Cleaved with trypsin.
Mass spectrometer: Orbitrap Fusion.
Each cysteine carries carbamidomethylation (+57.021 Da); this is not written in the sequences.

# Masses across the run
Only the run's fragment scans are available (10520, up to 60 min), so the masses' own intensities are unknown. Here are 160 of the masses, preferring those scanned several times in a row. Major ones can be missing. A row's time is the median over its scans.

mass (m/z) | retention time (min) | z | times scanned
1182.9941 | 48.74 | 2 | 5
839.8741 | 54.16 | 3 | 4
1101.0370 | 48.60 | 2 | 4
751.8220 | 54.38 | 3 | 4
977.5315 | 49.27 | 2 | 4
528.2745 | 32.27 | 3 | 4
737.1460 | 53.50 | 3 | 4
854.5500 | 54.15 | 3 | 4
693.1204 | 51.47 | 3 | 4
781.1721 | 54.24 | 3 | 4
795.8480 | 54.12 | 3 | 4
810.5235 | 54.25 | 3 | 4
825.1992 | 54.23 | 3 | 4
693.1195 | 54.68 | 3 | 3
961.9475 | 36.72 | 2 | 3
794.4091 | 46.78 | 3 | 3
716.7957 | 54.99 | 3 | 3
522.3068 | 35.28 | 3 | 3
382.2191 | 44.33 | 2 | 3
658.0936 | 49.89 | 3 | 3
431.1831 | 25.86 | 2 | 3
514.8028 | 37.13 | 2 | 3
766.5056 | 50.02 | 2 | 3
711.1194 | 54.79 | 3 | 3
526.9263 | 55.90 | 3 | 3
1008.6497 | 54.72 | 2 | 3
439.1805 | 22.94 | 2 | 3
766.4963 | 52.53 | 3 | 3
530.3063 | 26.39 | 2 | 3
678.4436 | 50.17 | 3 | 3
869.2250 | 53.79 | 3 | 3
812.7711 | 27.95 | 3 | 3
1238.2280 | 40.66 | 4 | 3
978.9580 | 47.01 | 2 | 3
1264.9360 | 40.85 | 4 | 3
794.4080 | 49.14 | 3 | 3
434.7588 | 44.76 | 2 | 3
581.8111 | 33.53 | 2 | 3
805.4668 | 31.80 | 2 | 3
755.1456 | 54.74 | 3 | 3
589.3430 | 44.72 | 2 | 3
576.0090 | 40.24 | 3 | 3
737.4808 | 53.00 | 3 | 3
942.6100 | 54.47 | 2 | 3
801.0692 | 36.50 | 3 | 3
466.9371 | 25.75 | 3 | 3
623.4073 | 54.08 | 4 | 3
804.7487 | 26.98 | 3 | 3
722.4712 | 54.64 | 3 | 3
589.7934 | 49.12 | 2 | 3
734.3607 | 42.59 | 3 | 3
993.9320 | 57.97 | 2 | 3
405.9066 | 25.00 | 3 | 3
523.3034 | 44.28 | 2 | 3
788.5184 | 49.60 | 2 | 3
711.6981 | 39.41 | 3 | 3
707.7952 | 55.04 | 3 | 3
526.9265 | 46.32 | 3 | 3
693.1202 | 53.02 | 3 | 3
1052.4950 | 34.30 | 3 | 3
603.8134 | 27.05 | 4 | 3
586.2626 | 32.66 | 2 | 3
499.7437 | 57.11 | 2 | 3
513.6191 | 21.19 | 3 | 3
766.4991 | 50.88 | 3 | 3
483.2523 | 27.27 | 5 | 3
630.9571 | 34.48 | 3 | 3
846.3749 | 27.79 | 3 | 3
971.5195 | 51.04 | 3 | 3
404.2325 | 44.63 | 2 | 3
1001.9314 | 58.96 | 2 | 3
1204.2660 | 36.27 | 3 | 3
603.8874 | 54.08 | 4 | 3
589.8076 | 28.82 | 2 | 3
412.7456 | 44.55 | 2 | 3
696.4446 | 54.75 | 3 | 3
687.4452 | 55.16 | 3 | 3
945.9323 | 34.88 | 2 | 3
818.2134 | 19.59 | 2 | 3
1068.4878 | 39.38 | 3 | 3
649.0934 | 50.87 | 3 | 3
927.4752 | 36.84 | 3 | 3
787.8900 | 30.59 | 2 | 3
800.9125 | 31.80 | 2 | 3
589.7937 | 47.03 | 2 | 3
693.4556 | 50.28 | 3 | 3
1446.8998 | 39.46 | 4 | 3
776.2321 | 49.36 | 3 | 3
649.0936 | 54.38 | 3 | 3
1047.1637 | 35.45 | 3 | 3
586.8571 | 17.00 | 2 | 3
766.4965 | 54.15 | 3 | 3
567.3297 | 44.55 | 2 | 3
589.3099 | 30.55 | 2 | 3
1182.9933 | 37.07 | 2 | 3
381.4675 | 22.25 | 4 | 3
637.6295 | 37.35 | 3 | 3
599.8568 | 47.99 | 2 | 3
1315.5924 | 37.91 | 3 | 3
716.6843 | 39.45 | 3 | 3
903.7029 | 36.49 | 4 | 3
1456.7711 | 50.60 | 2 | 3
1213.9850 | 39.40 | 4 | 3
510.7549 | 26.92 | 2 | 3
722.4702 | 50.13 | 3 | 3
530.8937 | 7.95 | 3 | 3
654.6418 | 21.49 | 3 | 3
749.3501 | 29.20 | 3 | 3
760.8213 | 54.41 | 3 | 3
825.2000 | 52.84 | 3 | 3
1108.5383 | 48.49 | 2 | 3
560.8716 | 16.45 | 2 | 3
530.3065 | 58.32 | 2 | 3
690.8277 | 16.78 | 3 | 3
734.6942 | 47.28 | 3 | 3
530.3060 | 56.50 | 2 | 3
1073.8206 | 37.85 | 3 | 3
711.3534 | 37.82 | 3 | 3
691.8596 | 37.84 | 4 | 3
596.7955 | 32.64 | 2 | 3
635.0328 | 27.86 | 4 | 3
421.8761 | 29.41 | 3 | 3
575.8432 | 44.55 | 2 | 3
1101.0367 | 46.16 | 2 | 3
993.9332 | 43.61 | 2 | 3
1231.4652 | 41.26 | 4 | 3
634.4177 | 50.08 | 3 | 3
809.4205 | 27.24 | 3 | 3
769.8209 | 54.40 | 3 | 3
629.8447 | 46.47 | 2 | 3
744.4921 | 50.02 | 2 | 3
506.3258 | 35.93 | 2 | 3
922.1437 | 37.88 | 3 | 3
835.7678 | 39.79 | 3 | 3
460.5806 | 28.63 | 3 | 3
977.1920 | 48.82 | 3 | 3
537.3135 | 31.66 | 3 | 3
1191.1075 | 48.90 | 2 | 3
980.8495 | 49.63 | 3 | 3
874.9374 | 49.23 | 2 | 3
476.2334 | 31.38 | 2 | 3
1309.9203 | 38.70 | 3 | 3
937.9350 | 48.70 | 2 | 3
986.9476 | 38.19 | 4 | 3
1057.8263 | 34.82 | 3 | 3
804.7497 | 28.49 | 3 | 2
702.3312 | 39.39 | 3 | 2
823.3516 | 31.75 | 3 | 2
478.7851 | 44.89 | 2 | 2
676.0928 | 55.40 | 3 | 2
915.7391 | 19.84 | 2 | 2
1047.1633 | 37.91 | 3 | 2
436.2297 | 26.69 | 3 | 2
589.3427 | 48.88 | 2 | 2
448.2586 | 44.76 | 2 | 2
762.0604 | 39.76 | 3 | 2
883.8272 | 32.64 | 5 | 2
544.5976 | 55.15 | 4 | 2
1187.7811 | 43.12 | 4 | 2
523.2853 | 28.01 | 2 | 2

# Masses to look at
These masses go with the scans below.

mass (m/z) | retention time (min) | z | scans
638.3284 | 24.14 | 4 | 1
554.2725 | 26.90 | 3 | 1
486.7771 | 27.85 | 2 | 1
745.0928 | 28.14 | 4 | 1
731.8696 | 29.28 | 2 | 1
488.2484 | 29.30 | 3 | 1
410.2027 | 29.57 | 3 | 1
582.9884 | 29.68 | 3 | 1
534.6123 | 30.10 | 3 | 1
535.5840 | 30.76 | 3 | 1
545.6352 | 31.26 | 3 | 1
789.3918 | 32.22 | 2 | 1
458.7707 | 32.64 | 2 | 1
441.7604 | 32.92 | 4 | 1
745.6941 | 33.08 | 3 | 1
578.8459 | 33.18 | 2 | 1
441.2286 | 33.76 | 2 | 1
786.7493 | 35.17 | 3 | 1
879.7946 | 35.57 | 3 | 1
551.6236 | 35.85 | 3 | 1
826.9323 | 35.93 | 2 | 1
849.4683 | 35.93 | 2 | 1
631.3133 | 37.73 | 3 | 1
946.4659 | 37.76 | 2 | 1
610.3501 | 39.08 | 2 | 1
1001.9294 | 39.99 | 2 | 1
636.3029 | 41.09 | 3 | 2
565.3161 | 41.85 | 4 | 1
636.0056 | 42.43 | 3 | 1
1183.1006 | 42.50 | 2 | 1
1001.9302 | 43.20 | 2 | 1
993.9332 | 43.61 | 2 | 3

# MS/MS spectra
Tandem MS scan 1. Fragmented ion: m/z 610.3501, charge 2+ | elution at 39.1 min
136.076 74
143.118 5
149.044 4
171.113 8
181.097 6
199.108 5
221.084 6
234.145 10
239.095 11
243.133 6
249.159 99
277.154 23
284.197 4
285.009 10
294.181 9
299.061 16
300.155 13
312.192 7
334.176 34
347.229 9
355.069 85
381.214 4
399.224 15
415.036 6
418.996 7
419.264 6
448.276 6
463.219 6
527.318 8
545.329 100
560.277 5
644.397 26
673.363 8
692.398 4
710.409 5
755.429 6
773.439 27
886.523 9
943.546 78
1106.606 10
Top candidate: LYGLEVPTISK
Confidence in the match: strong
Also possible: LYGLEVPTLSK (very weak)
Explained peaks for the leading candidate: {"immonium Y": 136.076, "int(GL-CO)": 143.118, "int(GL)": 171.113, "int(PT-H2O)": 181.097, "int(PT)": 199.108, "y2": 234.145, "int(LE)": 243.133, "a2": 249.159, "b2": 277.154, "int(PTI-H2O)": 294.181, "int(GLE)": 300.155, "int(PTI)": 312.192, "b3": 334.176, "y3": 347.229, "int(GLEV)": 399.224, "y4": 448.276, "int(YGLE)": 463.219, "y5-H2O": 527.318, "y5": 545.329, "y6": 644.397, "y7-H2O": 755.429, "y7": 773.439, "y8": 886.523, "y9": 943.546, "y10": 1106.606}

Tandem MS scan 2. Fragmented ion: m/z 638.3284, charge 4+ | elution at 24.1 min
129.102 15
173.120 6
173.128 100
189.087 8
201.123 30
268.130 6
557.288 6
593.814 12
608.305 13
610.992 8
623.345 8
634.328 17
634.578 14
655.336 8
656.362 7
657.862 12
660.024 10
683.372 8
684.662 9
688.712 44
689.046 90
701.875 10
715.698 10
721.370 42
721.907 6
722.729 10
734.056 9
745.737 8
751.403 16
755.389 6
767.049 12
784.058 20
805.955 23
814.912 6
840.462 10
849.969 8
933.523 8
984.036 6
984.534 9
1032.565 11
Top candidate: TVSTPTSVS(+79.97)PAKKPRPNAPGHQGR
Confidence in the match: strong
Explained peaks: {"a2": 173.128, "int(ST)": 189.087, "b2": 201.123, "y11++": 593.814, "y18+++": 655.336, "y12++": 657.862, "y20+++": 721.370, "y13++": 721.907, "b8-H2O": 755.389, "y22+++": 784.058, "y15++": 805.955, "y16-H3PO4++": 840.462, "y19-H3PO4++": 984.036, "y19-H3PO4++ iso1": 984.534, "y20-H3PO4++": 1032.565}

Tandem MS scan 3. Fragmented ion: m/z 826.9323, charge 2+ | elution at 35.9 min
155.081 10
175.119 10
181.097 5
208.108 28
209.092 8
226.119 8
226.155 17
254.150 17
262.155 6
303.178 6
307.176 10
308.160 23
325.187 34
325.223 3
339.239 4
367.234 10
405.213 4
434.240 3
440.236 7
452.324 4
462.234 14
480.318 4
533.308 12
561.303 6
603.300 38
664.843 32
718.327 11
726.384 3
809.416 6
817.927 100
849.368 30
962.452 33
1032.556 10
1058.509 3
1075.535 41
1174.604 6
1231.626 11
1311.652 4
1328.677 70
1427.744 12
Top candidate: QPVPGVLLMDYHQR
Confidence in the match: very strong
Explained peaks: {"int(PG)": 155.081, "y1": 175.119, "b2-H2O": 208.108, "b2-NH3": 209.092, "b2": 226.119, "int(VPG)": 254.150, "y2": 303.178, "b3-H2O": 307.176, "b3-NH3": 308.160, "b3": 325.187, "int(PGVL)": 367.234, "b4-NH3": 405.213, "y3": 440.236, "b5-NH3": 462.234, "int(PGVLL)": 480.318, "b6-NH3": 561.303, "y4": 603.300, "y11++": 664.843, "y5": 718.327, "precursor-H2O++": 817.927, "y6": 849.368, "y7": 962.452, "b10-H2O": 1032.556, "y8-NH3": 1058.509, "y8": 1075.535, "y9": 1174.604, "y10": 1231.626, "y11-NH3": 1311.652, "y11": 1328.677, "y12": 1427.744}

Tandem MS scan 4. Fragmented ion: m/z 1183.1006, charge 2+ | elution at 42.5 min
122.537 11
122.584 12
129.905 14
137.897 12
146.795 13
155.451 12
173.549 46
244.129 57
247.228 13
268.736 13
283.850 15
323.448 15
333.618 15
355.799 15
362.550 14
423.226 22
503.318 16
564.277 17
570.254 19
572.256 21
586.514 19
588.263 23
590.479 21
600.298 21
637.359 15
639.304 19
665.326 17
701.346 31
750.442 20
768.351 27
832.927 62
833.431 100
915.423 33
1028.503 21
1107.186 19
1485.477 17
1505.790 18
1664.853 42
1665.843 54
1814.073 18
Top candidate: SGVLDGATPPVETIIFENTNYK
Confidence in the match: strong
Explained peaks: {"b3": 244.129, "int(PPVE)": 423.226, "b7": 600.298, "int(PPVETI)": 637.359, "y5": 639.304, "b8": 701.346, "y6": 768.351, "y14++": 832.927, "y14++ iso1": 833.431, "y7": 915.423, "y8": 1028.503, "y14": 1664.853, "y14 iso1": 1665.843}

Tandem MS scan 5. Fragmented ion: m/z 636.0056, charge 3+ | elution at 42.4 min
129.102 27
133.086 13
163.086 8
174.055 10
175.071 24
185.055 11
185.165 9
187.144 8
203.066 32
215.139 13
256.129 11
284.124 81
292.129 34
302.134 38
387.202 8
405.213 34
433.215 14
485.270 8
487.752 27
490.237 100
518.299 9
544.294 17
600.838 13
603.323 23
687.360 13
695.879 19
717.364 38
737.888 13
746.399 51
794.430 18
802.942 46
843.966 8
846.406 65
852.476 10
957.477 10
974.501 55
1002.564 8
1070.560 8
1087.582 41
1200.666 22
Top candidate: LQSLFETIQEREKER
Confidence in the match: weak
Explained peaks: {"y7++": 487.752, "y8++": 544.294, "y7-NH3": 957.477, "y7": 974.501, "y8-NH3": 1070.560, "y8": 1087.582}
Probably mixed in: DSVLTWLLKENLGGNSR (3+), giving b2 203.066, b3 302.134, y4 433.215, y5 490.237, y6 603.323, y7 717.364, y8 846.406, y11 1200.666

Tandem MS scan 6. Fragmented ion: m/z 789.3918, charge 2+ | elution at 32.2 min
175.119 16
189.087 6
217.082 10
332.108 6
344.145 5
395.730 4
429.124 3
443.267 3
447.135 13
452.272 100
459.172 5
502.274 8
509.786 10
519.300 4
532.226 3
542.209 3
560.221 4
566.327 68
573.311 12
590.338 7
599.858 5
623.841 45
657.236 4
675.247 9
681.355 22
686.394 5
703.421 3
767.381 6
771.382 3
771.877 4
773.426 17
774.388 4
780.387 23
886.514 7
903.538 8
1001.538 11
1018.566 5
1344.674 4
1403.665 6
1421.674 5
Top candidate: SEDDLDLSIASTRR
Confidence in the match: moderate
Also possible: SEDDLDLSLASTRR (very weak)
Explained peaks for the leading candidate: {"y1": 175.119, "a2": 189.087, "b2": 217.082, "b3": 332.108, "int(DDL)": 344.145, "y7++": 395.730, "b4-H2O": 429.124, "y8-H2O++": 443.267, "b4": 447.135, "y8++": 452.272, "int(DDLD)": 459.172, "y4-NH3": 502.274, "y9++": 509.786, "y4": 519.300, "a5": 532.226, "b5-H2O": 542.209, "b5": 560.221, "y10++": 566.327, "y5-NH3": 573.311, "y5": 590.338, "y11++": 623.841, "b6-H2O": 657.236, "b6": 675.247, "y12++": 681.355, "y6-NH3": 686.394, "y6": 703.421, "y7-NH3": 773.426, "precursor-H2O++": 780.387, "y8-NH3": 886.514, "y8": 903.538, "y9-NH3": 1001.538, "y9": 1018.566, "y12-NH3": 1344.674, "b13": 1403.665}

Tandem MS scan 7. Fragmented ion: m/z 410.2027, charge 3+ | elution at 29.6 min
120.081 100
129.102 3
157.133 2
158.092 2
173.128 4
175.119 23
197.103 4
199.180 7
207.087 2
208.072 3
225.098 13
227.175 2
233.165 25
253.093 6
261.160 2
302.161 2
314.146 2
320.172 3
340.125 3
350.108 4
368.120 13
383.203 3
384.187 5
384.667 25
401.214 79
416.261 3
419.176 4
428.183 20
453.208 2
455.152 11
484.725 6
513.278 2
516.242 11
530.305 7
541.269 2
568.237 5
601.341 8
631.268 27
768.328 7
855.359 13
Top candidate: FLLSHDDPER
Confidence in the match: very strong
Explained peaks: {"immonium F": 120.081, "y1-NH3": 158.092, "y1": 175.119, "int(SH-CO)": 197.103, "int(LL-CO)": 199.180, "int(SH-H2O)": 207.087, "int(SH)": 225.098, "int(LL)": 227.175, "a2": 233.165, "int(HD)": 253.093, "b2": 261.160, "int(SHD)": 340.125, "int(HDD)": 368.120, "y3-H2O": 383.203, "y3-NH3": 384.187, "y6++": 384.667, "y3": 401.214, "y7-H2O++": 419.176, "y7++": 428.183, "int(LSHD)": 453.208, "int(SHDD)": 455.152, "y8++": 484.725, "y4": 516.242, "y9++": 541.269, "y5": 631.268, "y6": 768.328, "y7": 855.359}

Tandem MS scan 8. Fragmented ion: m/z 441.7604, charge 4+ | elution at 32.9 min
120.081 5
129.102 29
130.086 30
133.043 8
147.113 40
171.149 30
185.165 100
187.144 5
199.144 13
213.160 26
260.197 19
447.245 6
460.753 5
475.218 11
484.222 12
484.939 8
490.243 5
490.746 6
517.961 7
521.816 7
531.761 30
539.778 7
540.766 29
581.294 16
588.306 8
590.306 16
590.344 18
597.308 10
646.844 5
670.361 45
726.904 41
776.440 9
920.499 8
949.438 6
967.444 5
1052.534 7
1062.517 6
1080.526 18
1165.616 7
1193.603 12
Top candidate: LVVLCHDRPTVTLLK
Confidence in the match: very strong
Explained peaks: {"y1-H2O": 129.102, "y1-NH3": 130.086, "immonium C(cam)": 133.043, "y1": 147.113, "int(VV-CO)": 171.149, "a2": 185.165, "y3++": 187.144, "int(VV)": 199.144, "b2": 213.160, "y2": 260.197, "y11+++": 447.245, "y12+++": 484.939, "y13+++": 517.961, "y9++": 521.816, "y10++": 590.344, "y11++": 670.361, "y12++": 726.904, "y13++": 776.440}

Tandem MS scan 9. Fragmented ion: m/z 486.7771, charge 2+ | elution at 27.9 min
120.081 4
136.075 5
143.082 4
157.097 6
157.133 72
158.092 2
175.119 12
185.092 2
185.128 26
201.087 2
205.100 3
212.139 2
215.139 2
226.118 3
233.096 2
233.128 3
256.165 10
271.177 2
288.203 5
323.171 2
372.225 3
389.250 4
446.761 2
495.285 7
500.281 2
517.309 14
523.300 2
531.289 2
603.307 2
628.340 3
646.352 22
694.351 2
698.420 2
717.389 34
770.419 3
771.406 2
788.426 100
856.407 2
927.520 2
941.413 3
Top candidate: AIAAEQTLR
Confidence in the match: very strong
Explained peaks: {"int(AA)": 143.082, "a2": 157.133, "y1-NH3": 158.092, "y1": 175.119, "b2": 185.128, "int(AE)": 201.087, "int(TL)": 215.139, "b3": 256.165, "y2-NH3": 271.177, "y2": 288.203, "y3-NH3": 372.225, "y3": 389.250, "y4-NH3": 500.281, "y4": 517.309, "y5-H2O": 628.340, "y5": 646.352, "y6": 717.389, "y7-H2O": 770.419, "y7-NH3": 771.406, "y7": 788.426}

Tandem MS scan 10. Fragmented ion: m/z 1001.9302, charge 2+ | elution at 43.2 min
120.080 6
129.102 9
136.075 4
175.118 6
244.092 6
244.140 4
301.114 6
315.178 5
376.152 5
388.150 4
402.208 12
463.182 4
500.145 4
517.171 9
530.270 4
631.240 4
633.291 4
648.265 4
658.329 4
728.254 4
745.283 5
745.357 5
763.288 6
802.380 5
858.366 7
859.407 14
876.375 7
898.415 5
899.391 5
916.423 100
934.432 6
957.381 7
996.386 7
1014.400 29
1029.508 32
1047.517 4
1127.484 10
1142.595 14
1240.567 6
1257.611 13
Top candidate: DQGSM(+15.99)LDLIGGGSQQSAS(+79.97)R
Confidence in the match: strong
Explained peaks: {"y1": 175.118, "b2": 244.092, "y2-H3PO4": 244.140, "b3": 301.114, "y3-H3PO4": 315.178, "int(M(+15.99)LD)": 376.152, "b4": 388.150, "y4-H3PO4": 402.208, "int(SM(+15.99)LD)": 463.182, "b5-H2O": 517.171, "y5-H3PO4": 530.270, "b6-NH3": 631.240, "b6": 648.265, "y6-H3PO4": 658.329, "b7-H2O": 745.283, "y7-H3PO4": 745.357, "b7": 763.288, "y8-H3PO4": 802.380, "b8-H2O": 858.366, "y9-H3PO4": 859.407, "b8": 876.375, "y10-H3PO4": 916.423, "y9": 957.381, "y10-H2O": 996.386, "y10": 1014.400, "y11-H3PO4": 1029.508, "y11": 1127.484, "y12-H3PO4": 1142.595, "y12": 1240.567, "y13-H3PO4": 1257.611}

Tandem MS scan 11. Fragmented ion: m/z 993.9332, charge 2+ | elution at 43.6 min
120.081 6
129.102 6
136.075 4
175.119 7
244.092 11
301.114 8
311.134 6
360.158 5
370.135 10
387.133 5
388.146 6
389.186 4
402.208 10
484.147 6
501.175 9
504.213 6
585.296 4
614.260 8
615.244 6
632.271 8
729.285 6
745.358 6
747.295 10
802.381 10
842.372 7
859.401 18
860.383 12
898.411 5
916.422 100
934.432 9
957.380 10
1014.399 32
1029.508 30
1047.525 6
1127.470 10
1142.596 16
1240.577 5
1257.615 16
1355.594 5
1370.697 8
Top candidate: DQGSMLDLIGGGSQQSAS(+79.97)R
Confidence in the match: weak
Also possible: DQGSMLDLIGGGSQQS(+79.97)ASR (weak); DQGSMLDLIGGGS(+79.97)QQSASR (very weak)
Explained peaks for the leading candidate: {"y1": 175.119, "b2": 244.092, "b3": 301.114, "int(MLD)": 360.158, "b4-H2O": 370.135, "b4": 388.146, "int(GSML)": 389.186, "y4-H3PO4": 402.208, "b5-H2O": 501.175, "b6-H2O": 614.260, "b6-NH3": 615.244, "b6": 632.271, "b7-H2O": 729.285, "y7-H3PO4": 745.358, "b7": 747.295, "y8-H3PO4": 802.381, "b8-H2O": 842.372, "y9-H3PO4": 859.401, "b8": 860.383, "y10-H3PO4": 916.422, "y9": 957.380, "y10": 1014.399, "y11-H3PO4": 1029.508, "y12-H3PO4": 1142.596, "y12": 1240.577, "y13-H3PO4": 1257.615, "y13": 1355.594, "y14-H3PO4": 1370.697}

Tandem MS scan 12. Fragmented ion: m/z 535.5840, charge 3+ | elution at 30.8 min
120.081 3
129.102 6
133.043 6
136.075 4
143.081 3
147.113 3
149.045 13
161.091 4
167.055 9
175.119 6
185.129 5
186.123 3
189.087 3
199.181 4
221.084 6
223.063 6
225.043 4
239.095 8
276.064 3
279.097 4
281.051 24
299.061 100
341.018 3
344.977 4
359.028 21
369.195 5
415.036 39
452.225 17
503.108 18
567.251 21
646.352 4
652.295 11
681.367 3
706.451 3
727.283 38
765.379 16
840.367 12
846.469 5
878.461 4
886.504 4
Top candidate: STGKDYLLCDYNR
Confidence in the match: very strong
Explained peaks: {"immonium C(cam)": 133.043, "immonium Y": 136.075, "a2": 161.091, "y1": 175.119, "b2": 189.087, "y3": 452.225, "y4": 567.251, "b6": 652.295, "y5": 727.283, "b7": 765.379, "y6": 840.367, "b8": 878.461}

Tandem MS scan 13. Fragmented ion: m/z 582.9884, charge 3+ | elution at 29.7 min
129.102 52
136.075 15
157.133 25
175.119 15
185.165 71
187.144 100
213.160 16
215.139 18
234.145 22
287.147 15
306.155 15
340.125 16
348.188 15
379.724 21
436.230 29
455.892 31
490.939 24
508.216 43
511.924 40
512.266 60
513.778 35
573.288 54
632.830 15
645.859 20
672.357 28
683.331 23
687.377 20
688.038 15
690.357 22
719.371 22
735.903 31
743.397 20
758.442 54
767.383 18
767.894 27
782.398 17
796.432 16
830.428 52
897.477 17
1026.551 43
Top candidate: IVPM(+15.99)GTVM(+15.99)KPSIINSK
Confidence in the match: strong
Explained peaks: {"y1-H2O": 129.102, "a2": 185.165, "b2": 213.160, "y2": 234.145, "y3": 348.188, "y7++": 379.724, "y12++": 645.859, "y13-CH4SO++": 687.377, "y13++": 719.371, "y14-CH4SO++": 735.903, "y7": 758.442, "y14++": 767.894}

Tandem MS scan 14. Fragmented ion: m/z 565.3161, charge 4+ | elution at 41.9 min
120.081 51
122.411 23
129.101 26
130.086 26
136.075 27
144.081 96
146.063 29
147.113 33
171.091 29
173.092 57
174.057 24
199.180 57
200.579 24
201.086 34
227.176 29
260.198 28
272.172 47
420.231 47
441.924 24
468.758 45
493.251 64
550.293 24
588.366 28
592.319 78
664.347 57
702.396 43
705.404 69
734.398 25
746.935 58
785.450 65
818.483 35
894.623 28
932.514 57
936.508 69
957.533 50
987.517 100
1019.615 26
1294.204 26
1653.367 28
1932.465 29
Top candidate: GGHAAVVLLLLDYPHSVMLPR
Confidence in the match: very strong
Explained peaks: {"immonium Y": 136.075, "y2": 272.172, "y7++": 420.231, "y8++": 468.758, "b6": 493.251, "y9++": 550.293, "b7": 592.319, "y11++": 664.347, "y6": 702.396, "b8": 705.404, "b9": 818.483, "y8": 936.508}

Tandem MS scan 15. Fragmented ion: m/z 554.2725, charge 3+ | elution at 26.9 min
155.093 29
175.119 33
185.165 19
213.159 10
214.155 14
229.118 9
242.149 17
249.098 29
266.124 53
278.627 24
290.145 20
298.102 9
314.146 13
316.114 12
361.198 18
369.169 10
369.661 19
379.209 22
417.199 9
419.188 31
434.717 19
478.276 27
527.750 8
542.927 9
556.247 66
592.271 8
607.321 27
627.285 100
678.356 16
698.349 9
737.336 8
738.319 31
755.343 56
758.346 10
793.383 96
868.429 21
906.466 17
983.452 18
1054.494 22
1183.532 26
Top candidate: HQLVEADIQAHEDR
Confidence in the match: very strong
Explained peaks: {"y1": 175.119, "int(LV-CO)": 185.165, "int(LV)": 213.159, "int(QL-CO)": 214.155, "int(VE)": 229.118, "int(QL)": 242.149, "b2-NH3": 249.098, "b2": 266.124, "y4++": 278.627, "y2": 290.145, "int(EAD-H2O)": 298.102, "y5++": 314.146, "int(EAD)": 316.114, "b3-H2O": 361.198, "y6-H2O++": 369.169, "y6-NH3++": 369.661, "b3": 379.209, "y3": 419.188, "y7++": 434.717, "b4": 478.276, "y9++": 527.750, "y4": 556.247, "y10++": 592.271, "b5": 607.321, "y5": 627.285, "b6": 678.356, "y12++": 698.349, "y6-H2O": 737.336, "y6-NH3": 738.319, "y6": 755.343, "b7": 793.383, "y7": 868.429, "b8": 906.466, "y8": 983.452, "y9": 1054.494, "y10": 1183.532}

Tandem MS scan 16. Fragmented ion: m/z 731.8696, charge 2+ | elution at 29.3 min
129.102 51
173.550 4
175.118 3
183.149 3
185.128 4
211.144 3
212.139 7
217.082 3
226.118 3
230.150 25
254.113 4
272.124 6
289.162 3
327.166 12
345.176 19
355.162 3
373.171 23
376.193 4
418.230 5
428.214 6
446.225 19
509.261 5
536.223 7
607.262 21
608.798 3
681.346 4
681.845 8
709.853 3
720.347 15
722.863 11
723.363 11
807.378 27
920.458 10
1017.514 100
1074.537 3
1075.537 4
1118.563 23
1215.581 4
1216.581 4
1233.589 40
Top candidate: TKDTPLSLACSGGR
Confidence in the match: very strong
Explained peaks: {"y1": 175.118, "int(PL-CO)": 183.149, "int(LA)": 185.128, "int(PL)": 211.144, "b2-H2O": 212.139, "int(DT)": 217.082, "b2": 230.150, "y3": 289.162, "b3-H2O": 327.166, "b3": 345.176, "y4": 376.193, "a4": 418.230, "b4-H2O": 428.214, "b4": 446.225, "y10++": 509.261, "y5": 536.223, "y6": 607.262, "y13++": 681.346, "y7": 720.347, "precursor-H2O++": 722.863, "precursor-NH3++": 723.363, "y8": 807.378, "y9": 920.458, "y10": 1017.514, "y11": 1118.563, "y12-H2O": 1215.581, "y12-H2O iso1": 1216.581, "y12": 1233.589}

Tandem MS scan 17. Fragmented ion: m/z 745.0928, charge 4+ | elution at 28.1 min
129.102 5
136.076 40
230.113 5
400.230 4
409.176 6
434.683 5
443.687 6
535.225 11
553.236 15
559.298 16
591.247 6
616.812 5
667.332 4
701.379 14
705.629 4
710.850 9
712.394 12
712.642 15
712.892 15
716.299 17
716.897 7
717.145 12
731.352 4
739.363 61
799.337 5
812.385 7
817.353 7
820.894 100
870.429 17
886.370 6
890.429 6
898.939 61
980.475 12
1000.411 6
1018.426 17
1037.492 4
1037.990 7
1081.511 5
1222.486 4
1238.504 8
Top candidate: HDNSVYTSNYGVYGSTDMSSQRKPQR
Confidence in the match: very strong
Explained peaks: {"immonium Y": 136.076, "y3": 400.230, "b7++": 409.176, "b8-H2O++": 443.687, "b5-H2O": 535.225, "b5": 553.236, "y9++": 559.298, "b10++": 591.247, "y10++": 616.812, "y11++": 667.332, "y12++": 710.850, "b6": 716.299, "y13++": 739.363, "b7-H2O": 799.337, "y14-NH3++": 812.385, "b7": 817.353, "y14++": 820.894, "y15++": 870.429, "b8-H2O": 886.370, "y16-NH3++": 890.429, "y16++": 898.939, "y17++": 980.475, "b9-H2O": 1000.411, "b9": 1018.426, "y18++": 1037.492, "y18++ iso1": 1037.990, "b11": 1238.504}

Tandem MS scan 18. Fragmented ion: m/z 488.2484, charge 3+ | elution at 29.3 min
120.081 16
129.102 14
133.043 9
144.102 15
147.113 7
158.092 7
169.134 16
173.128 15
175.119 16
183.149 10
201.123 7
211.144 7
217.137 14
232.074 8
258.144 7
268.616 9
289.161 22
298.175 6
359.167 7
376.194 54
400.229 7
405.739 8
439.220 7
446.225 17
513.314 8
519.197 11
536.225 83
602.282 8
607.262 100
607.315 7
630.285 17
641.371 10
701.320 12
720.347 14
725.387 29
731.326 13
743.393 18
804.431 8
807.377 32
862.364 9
The same neutral mass as scan 16, in a different charge state and at about the same time. Recurring here: that scan's b4, y1, y3, y4, y5, y6, y7 and y8.
Top candidate: TKDTPLSLACSGGR
Confidence in the match: very strong
Explained peaks: {"immonium C(cam)": 133.043, "y1-NH3": 158.092, "int(LS-CO)": 173.128, "y1": 175.119, "int(PL-CO)": 183.149, "int(LS)": 201.123, "int(PL)": 211.144, "int(AC)": 232.074, "y5++": 268.616, "y3": 289.161, "int(PLS)": 298.175, "y4-NH3": 359.167, "y4": 376.194, "b4": 446.225, "y5-NH3": 519.197, "y5": 536.225, "y6": 607.262, "y7": 720.347, "b7-H2O": 725.387, "b7": 743.393, "y8": 807.377}

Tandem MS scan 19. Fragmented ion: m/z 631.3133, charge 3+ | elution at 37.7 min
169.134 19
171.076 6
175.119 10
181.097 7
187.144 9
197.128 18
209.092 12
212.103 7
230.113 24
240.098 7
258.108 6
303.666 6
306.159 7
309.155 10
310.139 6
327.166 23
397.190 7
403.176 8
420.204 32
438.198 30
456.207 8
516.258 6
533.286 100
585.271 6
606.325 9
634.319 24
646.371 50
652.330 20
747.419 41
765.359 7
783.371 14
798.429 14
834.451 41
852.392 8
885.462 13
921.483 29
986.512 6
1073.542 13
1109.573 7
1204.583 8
Top candidate: EPTQPVMSTSSTILNMR
Confidence in the match: very strong
Explained peaks: {"int(PV-CO)": 169.134, "y1": 175.119, "int(PV)": 197.128, "b2-H2O": 209.092, "int(TQ-H2O)": 212.103, "int(TQ)": 230.113, "y2": 306.159, "int(PTQ-H2O)": 309.155, "b3-H2O": 310.139, "int(PTQ)": 327.166, "y3-NH3": 403.176, "y3": 420.204, "b4-H2O": 438.198, "b4": 456.207, "y4-NH3": 516.258, "y4": 533.286, "b6-H2O": 634.319, "y5": 646.371, "b6": 652.330, "y6": 747.419, "b7-H2O": 765.359, "b7": 783.371, "y7": 834.451, "b8-H2O": 852.392, "y8": 921.483, "y10": 1109.573}

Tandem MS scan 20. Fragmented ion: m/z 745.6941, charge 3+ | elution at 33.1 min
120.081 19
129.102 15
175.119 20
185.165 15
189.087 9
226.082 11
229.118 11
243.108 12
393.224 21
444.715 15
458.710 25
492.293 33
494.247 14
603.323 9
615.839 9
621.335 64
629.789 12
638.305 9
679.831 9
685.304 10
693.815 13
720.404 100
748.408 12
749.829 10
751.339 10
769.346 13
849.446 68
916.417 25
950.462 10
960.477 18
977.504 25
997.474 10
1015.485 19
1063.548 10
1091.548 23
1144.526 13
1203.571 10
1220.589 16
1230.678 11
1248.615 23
Top candidate: DTGKHTEFVENQEVEVFAR
Confidence in the match: very strong
Explained peaks: {"immonium F": 120.081, "y1": 175.119, "a2": 189.087, "int(VE)": 229.118, "int(NQ)": 243.108, "y3": 393.224, "b8++": 458.710, "y4": 492.293, "y5-H2O": 603.323, "y5": 621.335, "b11++": 629.789, "b12-NH3++": 685.304, "b12++": 693.815, "y6": 720.404, "b13-NH3++": 749.829, "b7-H2O": 751.339, "b7": 769.346, "y7": 849.446, "b8": 916.417, "y8-NH3": 960.477, "y8": 977.504, "b9-H2O": 997.474, "b9": 1015.485, "y9": 1091.548, "b10": 1144.526, "y10-NH3": 1203.571, "y10": 1220.589}

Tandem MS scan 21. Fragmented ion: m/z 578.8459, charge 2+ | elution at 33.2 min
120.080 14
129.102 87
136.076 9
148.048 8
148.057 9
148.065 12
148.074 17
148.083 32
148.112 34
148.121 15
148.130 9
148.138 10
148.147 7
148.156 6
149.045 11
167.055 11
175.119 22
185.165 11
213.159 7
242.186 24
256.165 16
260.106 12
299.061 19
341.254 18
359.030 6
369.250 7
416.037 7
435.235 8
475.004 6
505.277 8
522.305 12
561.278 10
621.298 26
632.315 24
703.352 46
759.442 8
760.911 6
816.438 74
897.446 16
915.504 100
Top candidate: LKVLAAWAER
Confidence in the match: very strong
Explained peaks: {"y1": 175.119, "int(VL-CO)": 185.165, "int(VL)": 213.159, "b2": 242.186, "int(LAA)": 256.165, "b3": 341.254, "y9++": 522.305, "y4": 561.278, "y5": 632.315, "y6": 703.352, "y7": 816.438, "y8": 915.504}

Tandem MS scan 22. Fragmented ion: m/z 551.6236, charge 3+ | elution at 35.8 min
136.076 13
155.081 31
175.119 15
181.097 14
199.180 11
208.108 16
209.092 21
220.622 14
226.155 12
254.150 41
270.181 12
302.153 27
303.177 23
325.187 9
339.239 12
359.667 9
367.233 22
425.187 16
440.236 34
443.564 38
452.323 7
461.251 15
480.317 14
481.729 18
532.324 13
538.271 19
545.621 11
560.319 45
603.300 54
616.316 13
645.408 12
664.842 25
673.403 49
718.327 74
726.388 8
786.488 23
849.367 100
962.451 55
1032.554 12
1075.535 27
The same neutral mass as scan 3, at another charge and at about the same time. The peaks in common include that scan's y2, y3, y4, y5, y6, y7, y8 and y11++.
Top candidate: QPVPGVLLMDYHQR
Confidence in the match: very strong
Explained peaks: {"immonium Y": 136.076, "int(PG)": 155.081, "y1": 175.119, "b2-H2O": 208.108, "b2-NH3": 209.092, "y3++": 220.622, "int(VPG)": 254.150, "int(GVL)": 270.181, "y4++": 302.153, "y2": 303.177, "b3": 325.187, "y5++": 359.667, "int(PGVL)": 367.233, "y6++": 425.187, "y3": 440.236, "y11+++": 443.564, "b5-H2O": 461.251, "int(PGVLL)": 480.317, "y7++": 481.729, "y8++": 538.271, "precursor-H2O+++": 545.621, "b6-H2O": 560.319, "y4": 603.300, "y10++": 616.316, "y11++": 664.842, "b7-H2O": 673.403, "y5": 718.327, "b8-H2O": 786.488, "y6": 849.367, "y7": 962.451, "b10-H2O": 1032.554, "y8": 1075.535}

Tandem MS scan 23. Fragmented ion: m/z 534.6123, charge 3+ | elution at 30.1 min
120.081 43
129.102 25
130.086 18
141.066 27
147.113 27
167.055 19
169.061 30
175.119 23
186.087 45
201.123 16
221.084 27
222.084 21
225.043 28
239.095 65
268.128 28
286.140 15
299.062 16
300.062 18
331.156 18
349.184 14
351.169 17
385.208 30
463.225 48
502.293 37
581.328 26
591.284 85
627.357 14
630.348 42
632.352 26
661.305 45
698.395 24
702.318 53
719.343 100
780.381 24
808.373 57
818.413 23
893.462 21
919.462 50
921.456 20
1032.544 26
Top candidate: ANPSTVLTVQQNSSR
Confidence in the match: very strong
Explained peaks: {"b2-NH3": 169.061, "y1": 175.119, "b2": 186.087, "int(PST-H2O)": 268.128, "int(PST)": 286.140, "y3": 349.184, "y6-H2O++": 351.169, "int(PSTV)": 385.208, "y4": 463.225, "y5": 591.284, "y6-NH3": 702.318, "y6": 719.343, "y7": 818.413, "y8": 919.462, "y9": 1032.544}

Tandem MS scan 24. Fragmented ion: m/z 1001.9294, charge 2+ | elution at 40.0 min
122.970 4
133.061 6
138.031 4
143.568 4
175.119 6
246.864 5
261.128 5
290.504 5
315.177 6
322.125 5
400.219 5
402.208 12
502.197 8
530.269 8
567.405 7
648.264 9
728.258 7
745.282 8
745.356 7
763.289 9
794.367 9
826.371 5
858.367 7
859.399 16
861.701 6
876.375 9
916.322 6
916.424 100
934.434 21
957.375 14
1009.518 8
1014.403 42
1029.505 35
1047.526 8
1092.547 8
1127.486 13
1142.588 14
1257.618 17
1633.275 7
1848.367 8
The same precursor as scan 10, but 3 min earlier. Recurring here: that scan's b6, b7, b8, y1, y9, y10 and y11.
Top candidate: DQGSM(+15.99)LDLIGGGSQQSAS(+79.97)R
Confidence in the match: moderate
Also possible: DQGSM(+15.99)LDLIGGGSQQS(+79.97)ASR (very weak)
Explained peaks for the leading candidate: {"y1": 175.119, "int(M(+15.99)L)": 261.128, "y3-H3PO4": 315.177, "y4-H3PO4": 402.208, "y5-H3PO4": 530.269, "b6": 648.264, "b7-H2O": 745.282, "y7-H3PO4": 745.356, "b7": 763.289, "b8-H2O": 858.367, "y9-H3PO4": 859.399, "b8": 876.375, "y10-H3PO4": 916.424, "y9": 957.375, "y10": 1014.403, "y11-H3PO4": 1029.505, "y11": 1127.486, "y12-H3PO4": 1142.588, "y13-H3PO4": 1257.618}

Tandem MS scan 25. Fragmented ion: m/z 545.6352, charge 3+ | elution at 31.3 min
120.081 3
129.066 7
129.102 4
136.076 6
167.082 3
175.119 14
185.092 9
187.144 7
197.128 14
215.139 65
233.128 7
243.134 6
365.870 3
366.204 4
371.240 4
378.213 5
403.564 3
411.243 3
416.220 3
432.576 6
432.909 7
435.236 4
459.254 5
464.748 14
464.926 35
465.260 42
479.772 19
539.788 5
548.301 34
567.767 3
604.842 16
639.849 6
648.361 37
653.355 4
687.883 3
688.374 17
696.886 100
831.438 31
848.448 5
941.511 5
Top candidate: EIPSIHHFFRPVR
Confidence in the match: very strong
Explained peaks: {"immonium F": 120.081, "int(PS-H2O)": 167.082, "y1": 175.119, "int(PS)": 185.092, "int(PV)": 197.128, "a2": 215.139, "b2": 243.134, "y3": 371.240, "y6++": 411.243, "y10+++": 432.576, "y10+++ iso1": 432.909, "int(PSIH)": 435.236, "y11+++": 464.926, "y11+++ iso1": 465.260, "y7++": 479.772, "y8-NH3++": 539.788, "y8++": 548.301, "y9++": 604.842, "y10-NH3++": 639.849, "y10++": 648.361, "y11-H2O++": 687.883, "y11-NH3++": 688.374, "y11++": 696.886, "y7-NH3": 941.511}

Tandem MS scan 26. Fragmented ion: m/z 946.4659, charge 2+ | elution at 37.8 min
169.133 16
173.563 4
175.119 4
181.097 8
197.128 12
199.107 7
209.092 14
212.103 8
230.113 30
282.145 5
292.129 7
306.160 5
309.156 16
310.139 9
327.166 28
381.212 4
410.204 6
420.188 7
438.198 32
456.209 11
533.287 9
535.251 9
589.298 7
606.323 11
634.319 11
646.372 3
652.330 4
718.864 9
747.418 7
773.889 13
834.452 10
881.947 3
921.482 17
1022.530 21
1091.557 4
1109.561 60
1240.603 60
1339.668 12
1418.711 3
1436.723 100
Same neutral mass as scan 19, in a different charge state and at about the same time. Recurring here: that scan's y1, y2, y4, y5, y6, y7, y8 and y10.
Top candidate: EPTQPVMSTSSTILNMR
Confidence in the match: very strong
Explained peaks: {"int(PV-CO)": 169.133, "y1": 175.119, "int(PV)": 197.128, "a2": 199.107, "b2-H2O": 209.092, "int(TQ-H2O)": 212.103, "int(TQ)": 230.113, "y2": 306.160, "int(PTQ-H2O)": 309.156, "b3-H2O": 310.139, "int(PTQ)": 327.166, "b4-H2O": 438.198, "b4": 456.209, "y4": 533.287, "b5-H2O": 535.251, "b6-H2O": 634.319, "y5": 646.372, "b6": 652.330, "y13++": 718.864, "y6": 747.418, "y14-H2O++": 773.889, "y7": 834.452, "y16++": 881.947, "y8": 921.482, "y9": 1022.530, "y10-H2O": 1091.557, "y10": 1109.561, "y11": 1240.603, "y12": 1339.668, "y13-H2O": 1418.711, "y13": 1436.723}

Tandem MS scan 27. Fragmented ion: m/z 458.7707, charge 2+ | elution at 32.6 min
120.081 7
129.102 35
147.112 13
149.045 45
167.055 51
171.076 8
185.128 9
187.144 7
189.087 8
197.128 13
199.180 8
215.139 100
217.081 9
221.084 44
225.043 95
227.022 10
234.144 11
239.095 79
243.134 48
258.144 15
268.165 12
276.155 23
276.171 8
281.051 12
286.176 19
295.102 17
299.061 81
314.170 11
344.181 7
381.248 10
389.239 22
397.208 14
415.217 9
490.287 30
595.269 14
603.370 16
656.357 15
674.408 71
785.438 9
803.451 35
Top candidate: LEALTLEK
Confidence in the match: very strong
Explained peaks: {"y1-H2O": 129.102, "y1": 147.112, "a2": 215.139, "b2": 243.134, "y2-H2O": 258.144, "y2": 276.155, "a3": 286.176, "b3": 314.170, "int(TLE)": 344.181, "y3": 389.239, "int(EALT)": 415.217, "y4": 490.287, "y5": 603.370, "y6": 674.408, "y7-H2O": 785.438, "y7": 803.451}

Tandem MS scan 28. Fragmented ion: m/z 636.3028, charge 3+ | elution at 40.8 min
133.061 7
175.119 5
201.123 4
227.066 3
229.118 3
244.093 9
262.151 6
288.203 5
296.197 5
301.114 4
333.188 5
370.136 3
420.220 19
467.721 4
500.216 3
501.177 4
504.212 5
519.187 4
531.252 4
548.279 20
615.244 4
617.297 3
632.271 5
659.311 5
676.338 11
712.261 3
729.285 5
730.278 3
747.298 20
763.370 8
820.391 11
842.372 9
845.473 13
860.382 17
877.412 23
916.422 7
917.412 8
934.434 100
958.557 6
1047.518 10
Compared with scan 10, this peptide measures about 95.96 Da lighter. Shared peaks include that scan's b2, b3 and y1.
Top candidate: DQGSMLDLIGGGSQQSASR
Confidence in the match: very strong
Explained peaks: {"y1": 175.119, "int(LD-CO)": 201.123, "b2-NH3": 227.066, "int(LD)": 229.118, "b2": 244.093, "y2": 262.151, "b3": 301.114, "y3": 333.188, "b4-H2O": 370.136, "y4": 420.220, "y10++": 467.721, "b5-H2O": 501.177, "b5": 519.187, "y5-NH3": 531.252, "y5": 548.279, "b6-NH3": 615.244, "b6": 632.271, "y6-NH3": 659.311, "y6": 676.338, "b7-H2O": 729.285, "b7-NH3": 730.278, "b7": 747.298, "y7": 763.370, "y8": 820.391, "b8-H2O": 842.372, "b8": 860.382, "y9": 877.412, "y10-H2O": 916.422, "y10-NH3": 917.412, "y10": 934.434, "y11": 1047.518}

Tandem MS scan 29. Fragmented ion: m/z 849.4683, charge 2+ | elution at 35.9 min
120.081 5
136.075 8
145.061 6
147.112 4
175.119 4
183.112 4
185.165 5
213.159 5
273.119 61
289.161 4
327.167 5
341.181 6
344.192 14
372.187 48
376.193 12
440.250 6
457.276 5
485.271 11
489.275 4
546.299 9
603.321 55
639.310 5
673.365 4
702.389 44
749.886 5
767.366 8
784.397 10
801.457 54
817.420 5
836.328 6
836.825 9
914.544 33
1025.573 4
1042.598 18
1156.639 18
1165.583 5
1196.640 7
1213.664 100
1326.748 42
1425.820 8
Top candidate: SGQVIGNQIVVGGLSGGR
Confidence in the match: very strong
Explained peaks: {"b2": 145.061, "y1": 175.119, "int(VI-CO)": 185.165, "int(VI)": 213.159, "b3": 273.119, "y3": 289.161, "a4": 344.192, "b4": 372.187, "y4": 376.193, "a5": 457.276, "b5": 485.271, "y5": 489.275, "y6": 546.299, "y7": 603.321, "b7-NH3": 639.310, "y8": 702.389, "b8-NH3": 767.366, "b8": 784.397, "y9": 801.457, "y10": 914.544, "y11-NH3": 1025.573, "y11": 1042.598, "y12": 1156.639, "y13-NH3": 1196.640, "y13": 1213.664, "y14": 1326.748, "y15": 1425.820}

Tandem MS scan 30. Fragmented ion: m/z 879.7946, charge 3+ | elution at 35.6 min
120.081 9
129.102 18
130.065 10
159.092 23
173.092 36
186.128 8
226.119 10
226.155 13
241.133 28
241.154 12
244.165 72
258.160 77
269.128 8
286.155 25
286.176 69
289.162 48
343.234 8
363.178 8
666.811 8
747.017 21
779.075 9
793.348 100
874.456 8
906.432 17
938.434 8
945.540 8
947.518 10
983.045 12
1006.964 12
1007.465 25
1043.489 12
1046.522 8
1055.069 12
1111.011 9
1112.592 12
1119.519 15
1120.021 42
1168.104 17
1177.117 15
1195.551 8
Top candidate: WVQDGSPAHSSTPVKIDTLQFVPK
Confidence in the match: strong
Explained peaks: {"immonium F": 120.081, "y1-H2O": 129.102, "immonium W": 159.092, "y2-H2O": 226.155, "y2": 244.165, "a2": 258.160, "b2": 286.155, "y3": 343.234, "y8": 947.518, "y18++": 983.045, "y20++": 1055.069, "y21++": 1112.592, "y22-NH3++": 1168.104}

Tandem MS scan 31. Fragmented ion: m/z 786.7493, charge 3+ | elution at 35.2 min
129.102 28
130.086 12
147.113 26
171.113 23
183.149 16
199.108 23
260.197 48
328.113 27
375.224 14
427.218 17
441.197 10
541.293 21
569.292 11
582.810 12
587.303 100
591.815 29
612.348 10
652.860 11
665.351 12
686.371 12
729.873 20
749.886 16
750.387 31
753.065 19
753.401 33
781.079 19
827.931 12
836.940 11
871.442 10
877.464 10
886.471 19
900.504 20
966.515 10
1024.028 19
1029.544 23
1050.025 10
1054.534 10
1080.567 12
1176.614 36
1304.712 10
Top candidate: TPIDKNTFHKFEITVPDDLK
Confidence in the match: very strong
Explained peaks: {"y1-H2O": 129.102, "y1-NH3": 130.086, "y1": 147.113, "a2": 171.113, "b2": 199.108, "y2": 260.197, "int(PDD)": 328.113, "y3": 375.224, "b4": 427.218, "int(PDDL)": 441.197, "y5-H2O": 569.292, "b10-H2O++": 582.810, "y5": 587.303, "b10++": 591.815, "y11++": 652.860, "b11++": 665.351, "y6": 686.371, "b12++": 729.873, "y19+++": 753.065, "y19+++ iso1": 753.401, "precursor-NH3+++": 781.079, "b14-H2O++": 827.931, "b14++": 836.940, "b15-H2O++": 877.464, "b15++": 886.471, "y8": 900.504, "y16++": 966.515, "y17++": 1024.028, "y9": 1029.544, "b18++": 1050.025, "b9": 1054.534, "y18++": 1080.567, "y10": 1176.614, "y11": 1304.712}

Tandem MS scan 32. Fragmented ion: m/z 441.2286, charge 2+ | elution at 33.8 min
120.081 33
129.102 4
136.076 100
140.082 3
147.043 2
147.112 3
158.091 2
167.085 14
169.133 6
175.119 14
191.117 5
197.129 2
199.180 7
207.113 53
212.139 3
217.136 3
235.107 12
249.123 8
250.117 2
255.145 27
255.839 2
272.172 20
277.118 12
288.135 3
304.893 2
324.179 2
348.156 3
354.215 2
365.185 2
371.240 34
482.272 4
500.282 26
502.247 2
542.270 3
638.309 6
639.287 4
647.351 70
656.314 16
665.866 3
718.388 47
Top candidate: YAFEVPR
Confidence in the match: very strong
Explained peaks: {"immonium F": 120.081, "immonium Y": 136.076, "y1-NH3": 158.091, "int(VP-CO)": 169.133, "y1": 175.119, "int(VP)": 197.129, "a2": 207.113, "b2": 235.107, "int(FE-CO)": 249.123, "y2-NH3": 255.145, "y2": 272.172, "int(FE)": 277.118, "y5++": 324.179, "int(AFE)": 348.156, "y3-NH3": 354.215, "y3": 371.240, "y4-H2O": 482.272, "y4": 500.282, "y5": 647.351, "y6": 718.388}

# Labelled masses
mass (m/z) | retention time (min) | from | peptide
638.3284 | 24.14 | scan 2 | TVSTPTSVS(+79.97)PAKKPRPNAPGHQGR
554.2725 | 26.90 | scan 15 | HQLVEADIQAHEDR
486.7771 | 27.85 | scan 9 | AIAAEQTLR
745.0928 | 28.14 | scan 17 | HDNSVYTSNYGVYGSTDMSSQRKPQR
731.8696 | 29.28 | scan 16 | TKDTPLSLACSGGR
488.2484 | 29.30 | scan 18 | TKDTPLSLACSGGR
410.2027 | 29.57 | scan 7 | FLLSHDDPER
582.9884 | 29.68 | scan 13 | IVPM(+15.99)GTVM(+15.99)KPSIINSK
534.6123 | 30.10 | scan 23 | ANPSTVLTVQQNSSR
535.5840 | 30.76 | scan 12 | STGKDYLLCDYNR
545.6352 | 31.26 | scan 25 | EIPSIHHFFRPVR
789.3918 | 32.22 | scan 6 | SEDDLDLSIASTRR (I or L uncertain)
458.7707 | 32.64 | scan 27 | LEALTLEK
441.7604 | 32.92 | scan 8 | LVVLCHDRPTVTLLK
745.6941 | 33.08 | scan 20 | DTGKHTEFVENQEVEVFAR
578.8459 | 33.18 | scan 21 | LKVLAAWAER
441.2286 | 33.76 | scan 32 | YAFEVPR
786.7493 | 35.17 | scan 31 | TPIDKNTFHKFEITVPDDLK
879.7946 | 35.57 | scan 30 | WVQDGSPAHSSTPVKIDTLQFVPK
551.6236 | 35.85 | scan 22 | QPVPGVLLMDYHQR
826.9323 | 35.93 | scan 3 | QPVPGVLLMDYHQR
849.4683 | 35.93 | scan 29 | SGQVIGNQIVVGGLSGGR
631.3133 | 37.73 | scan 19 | EPTQPVMSTSSTILNMR
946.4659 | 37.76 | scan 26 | EPTQPVMSTSSTILNMR
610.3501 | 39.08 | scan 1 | LYGLEVPTISK
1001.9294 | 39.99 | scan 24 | DQGSM(+15.99)LDLIGGGSQQSAS(+79.97)R (site uncertain)
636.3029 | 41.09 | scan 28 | DQGSMLDLIGGGSQQSASR
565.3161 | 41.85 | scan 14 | GGHAAVVLLLLDYPHSVMLPR
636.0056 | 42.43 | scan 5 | LQSLFETIQEREKER (only a guess)
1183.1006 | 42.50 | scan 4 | SGVLDGATPPVETIIFENTNYK
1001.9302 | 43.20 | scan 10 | DQGSM(+15.99)LDLIGGGSQQSAS(+79.97)R
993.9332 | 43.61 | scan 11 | DQGSMLDLIGGGSQQSAS(+79.97)R (site uncertain)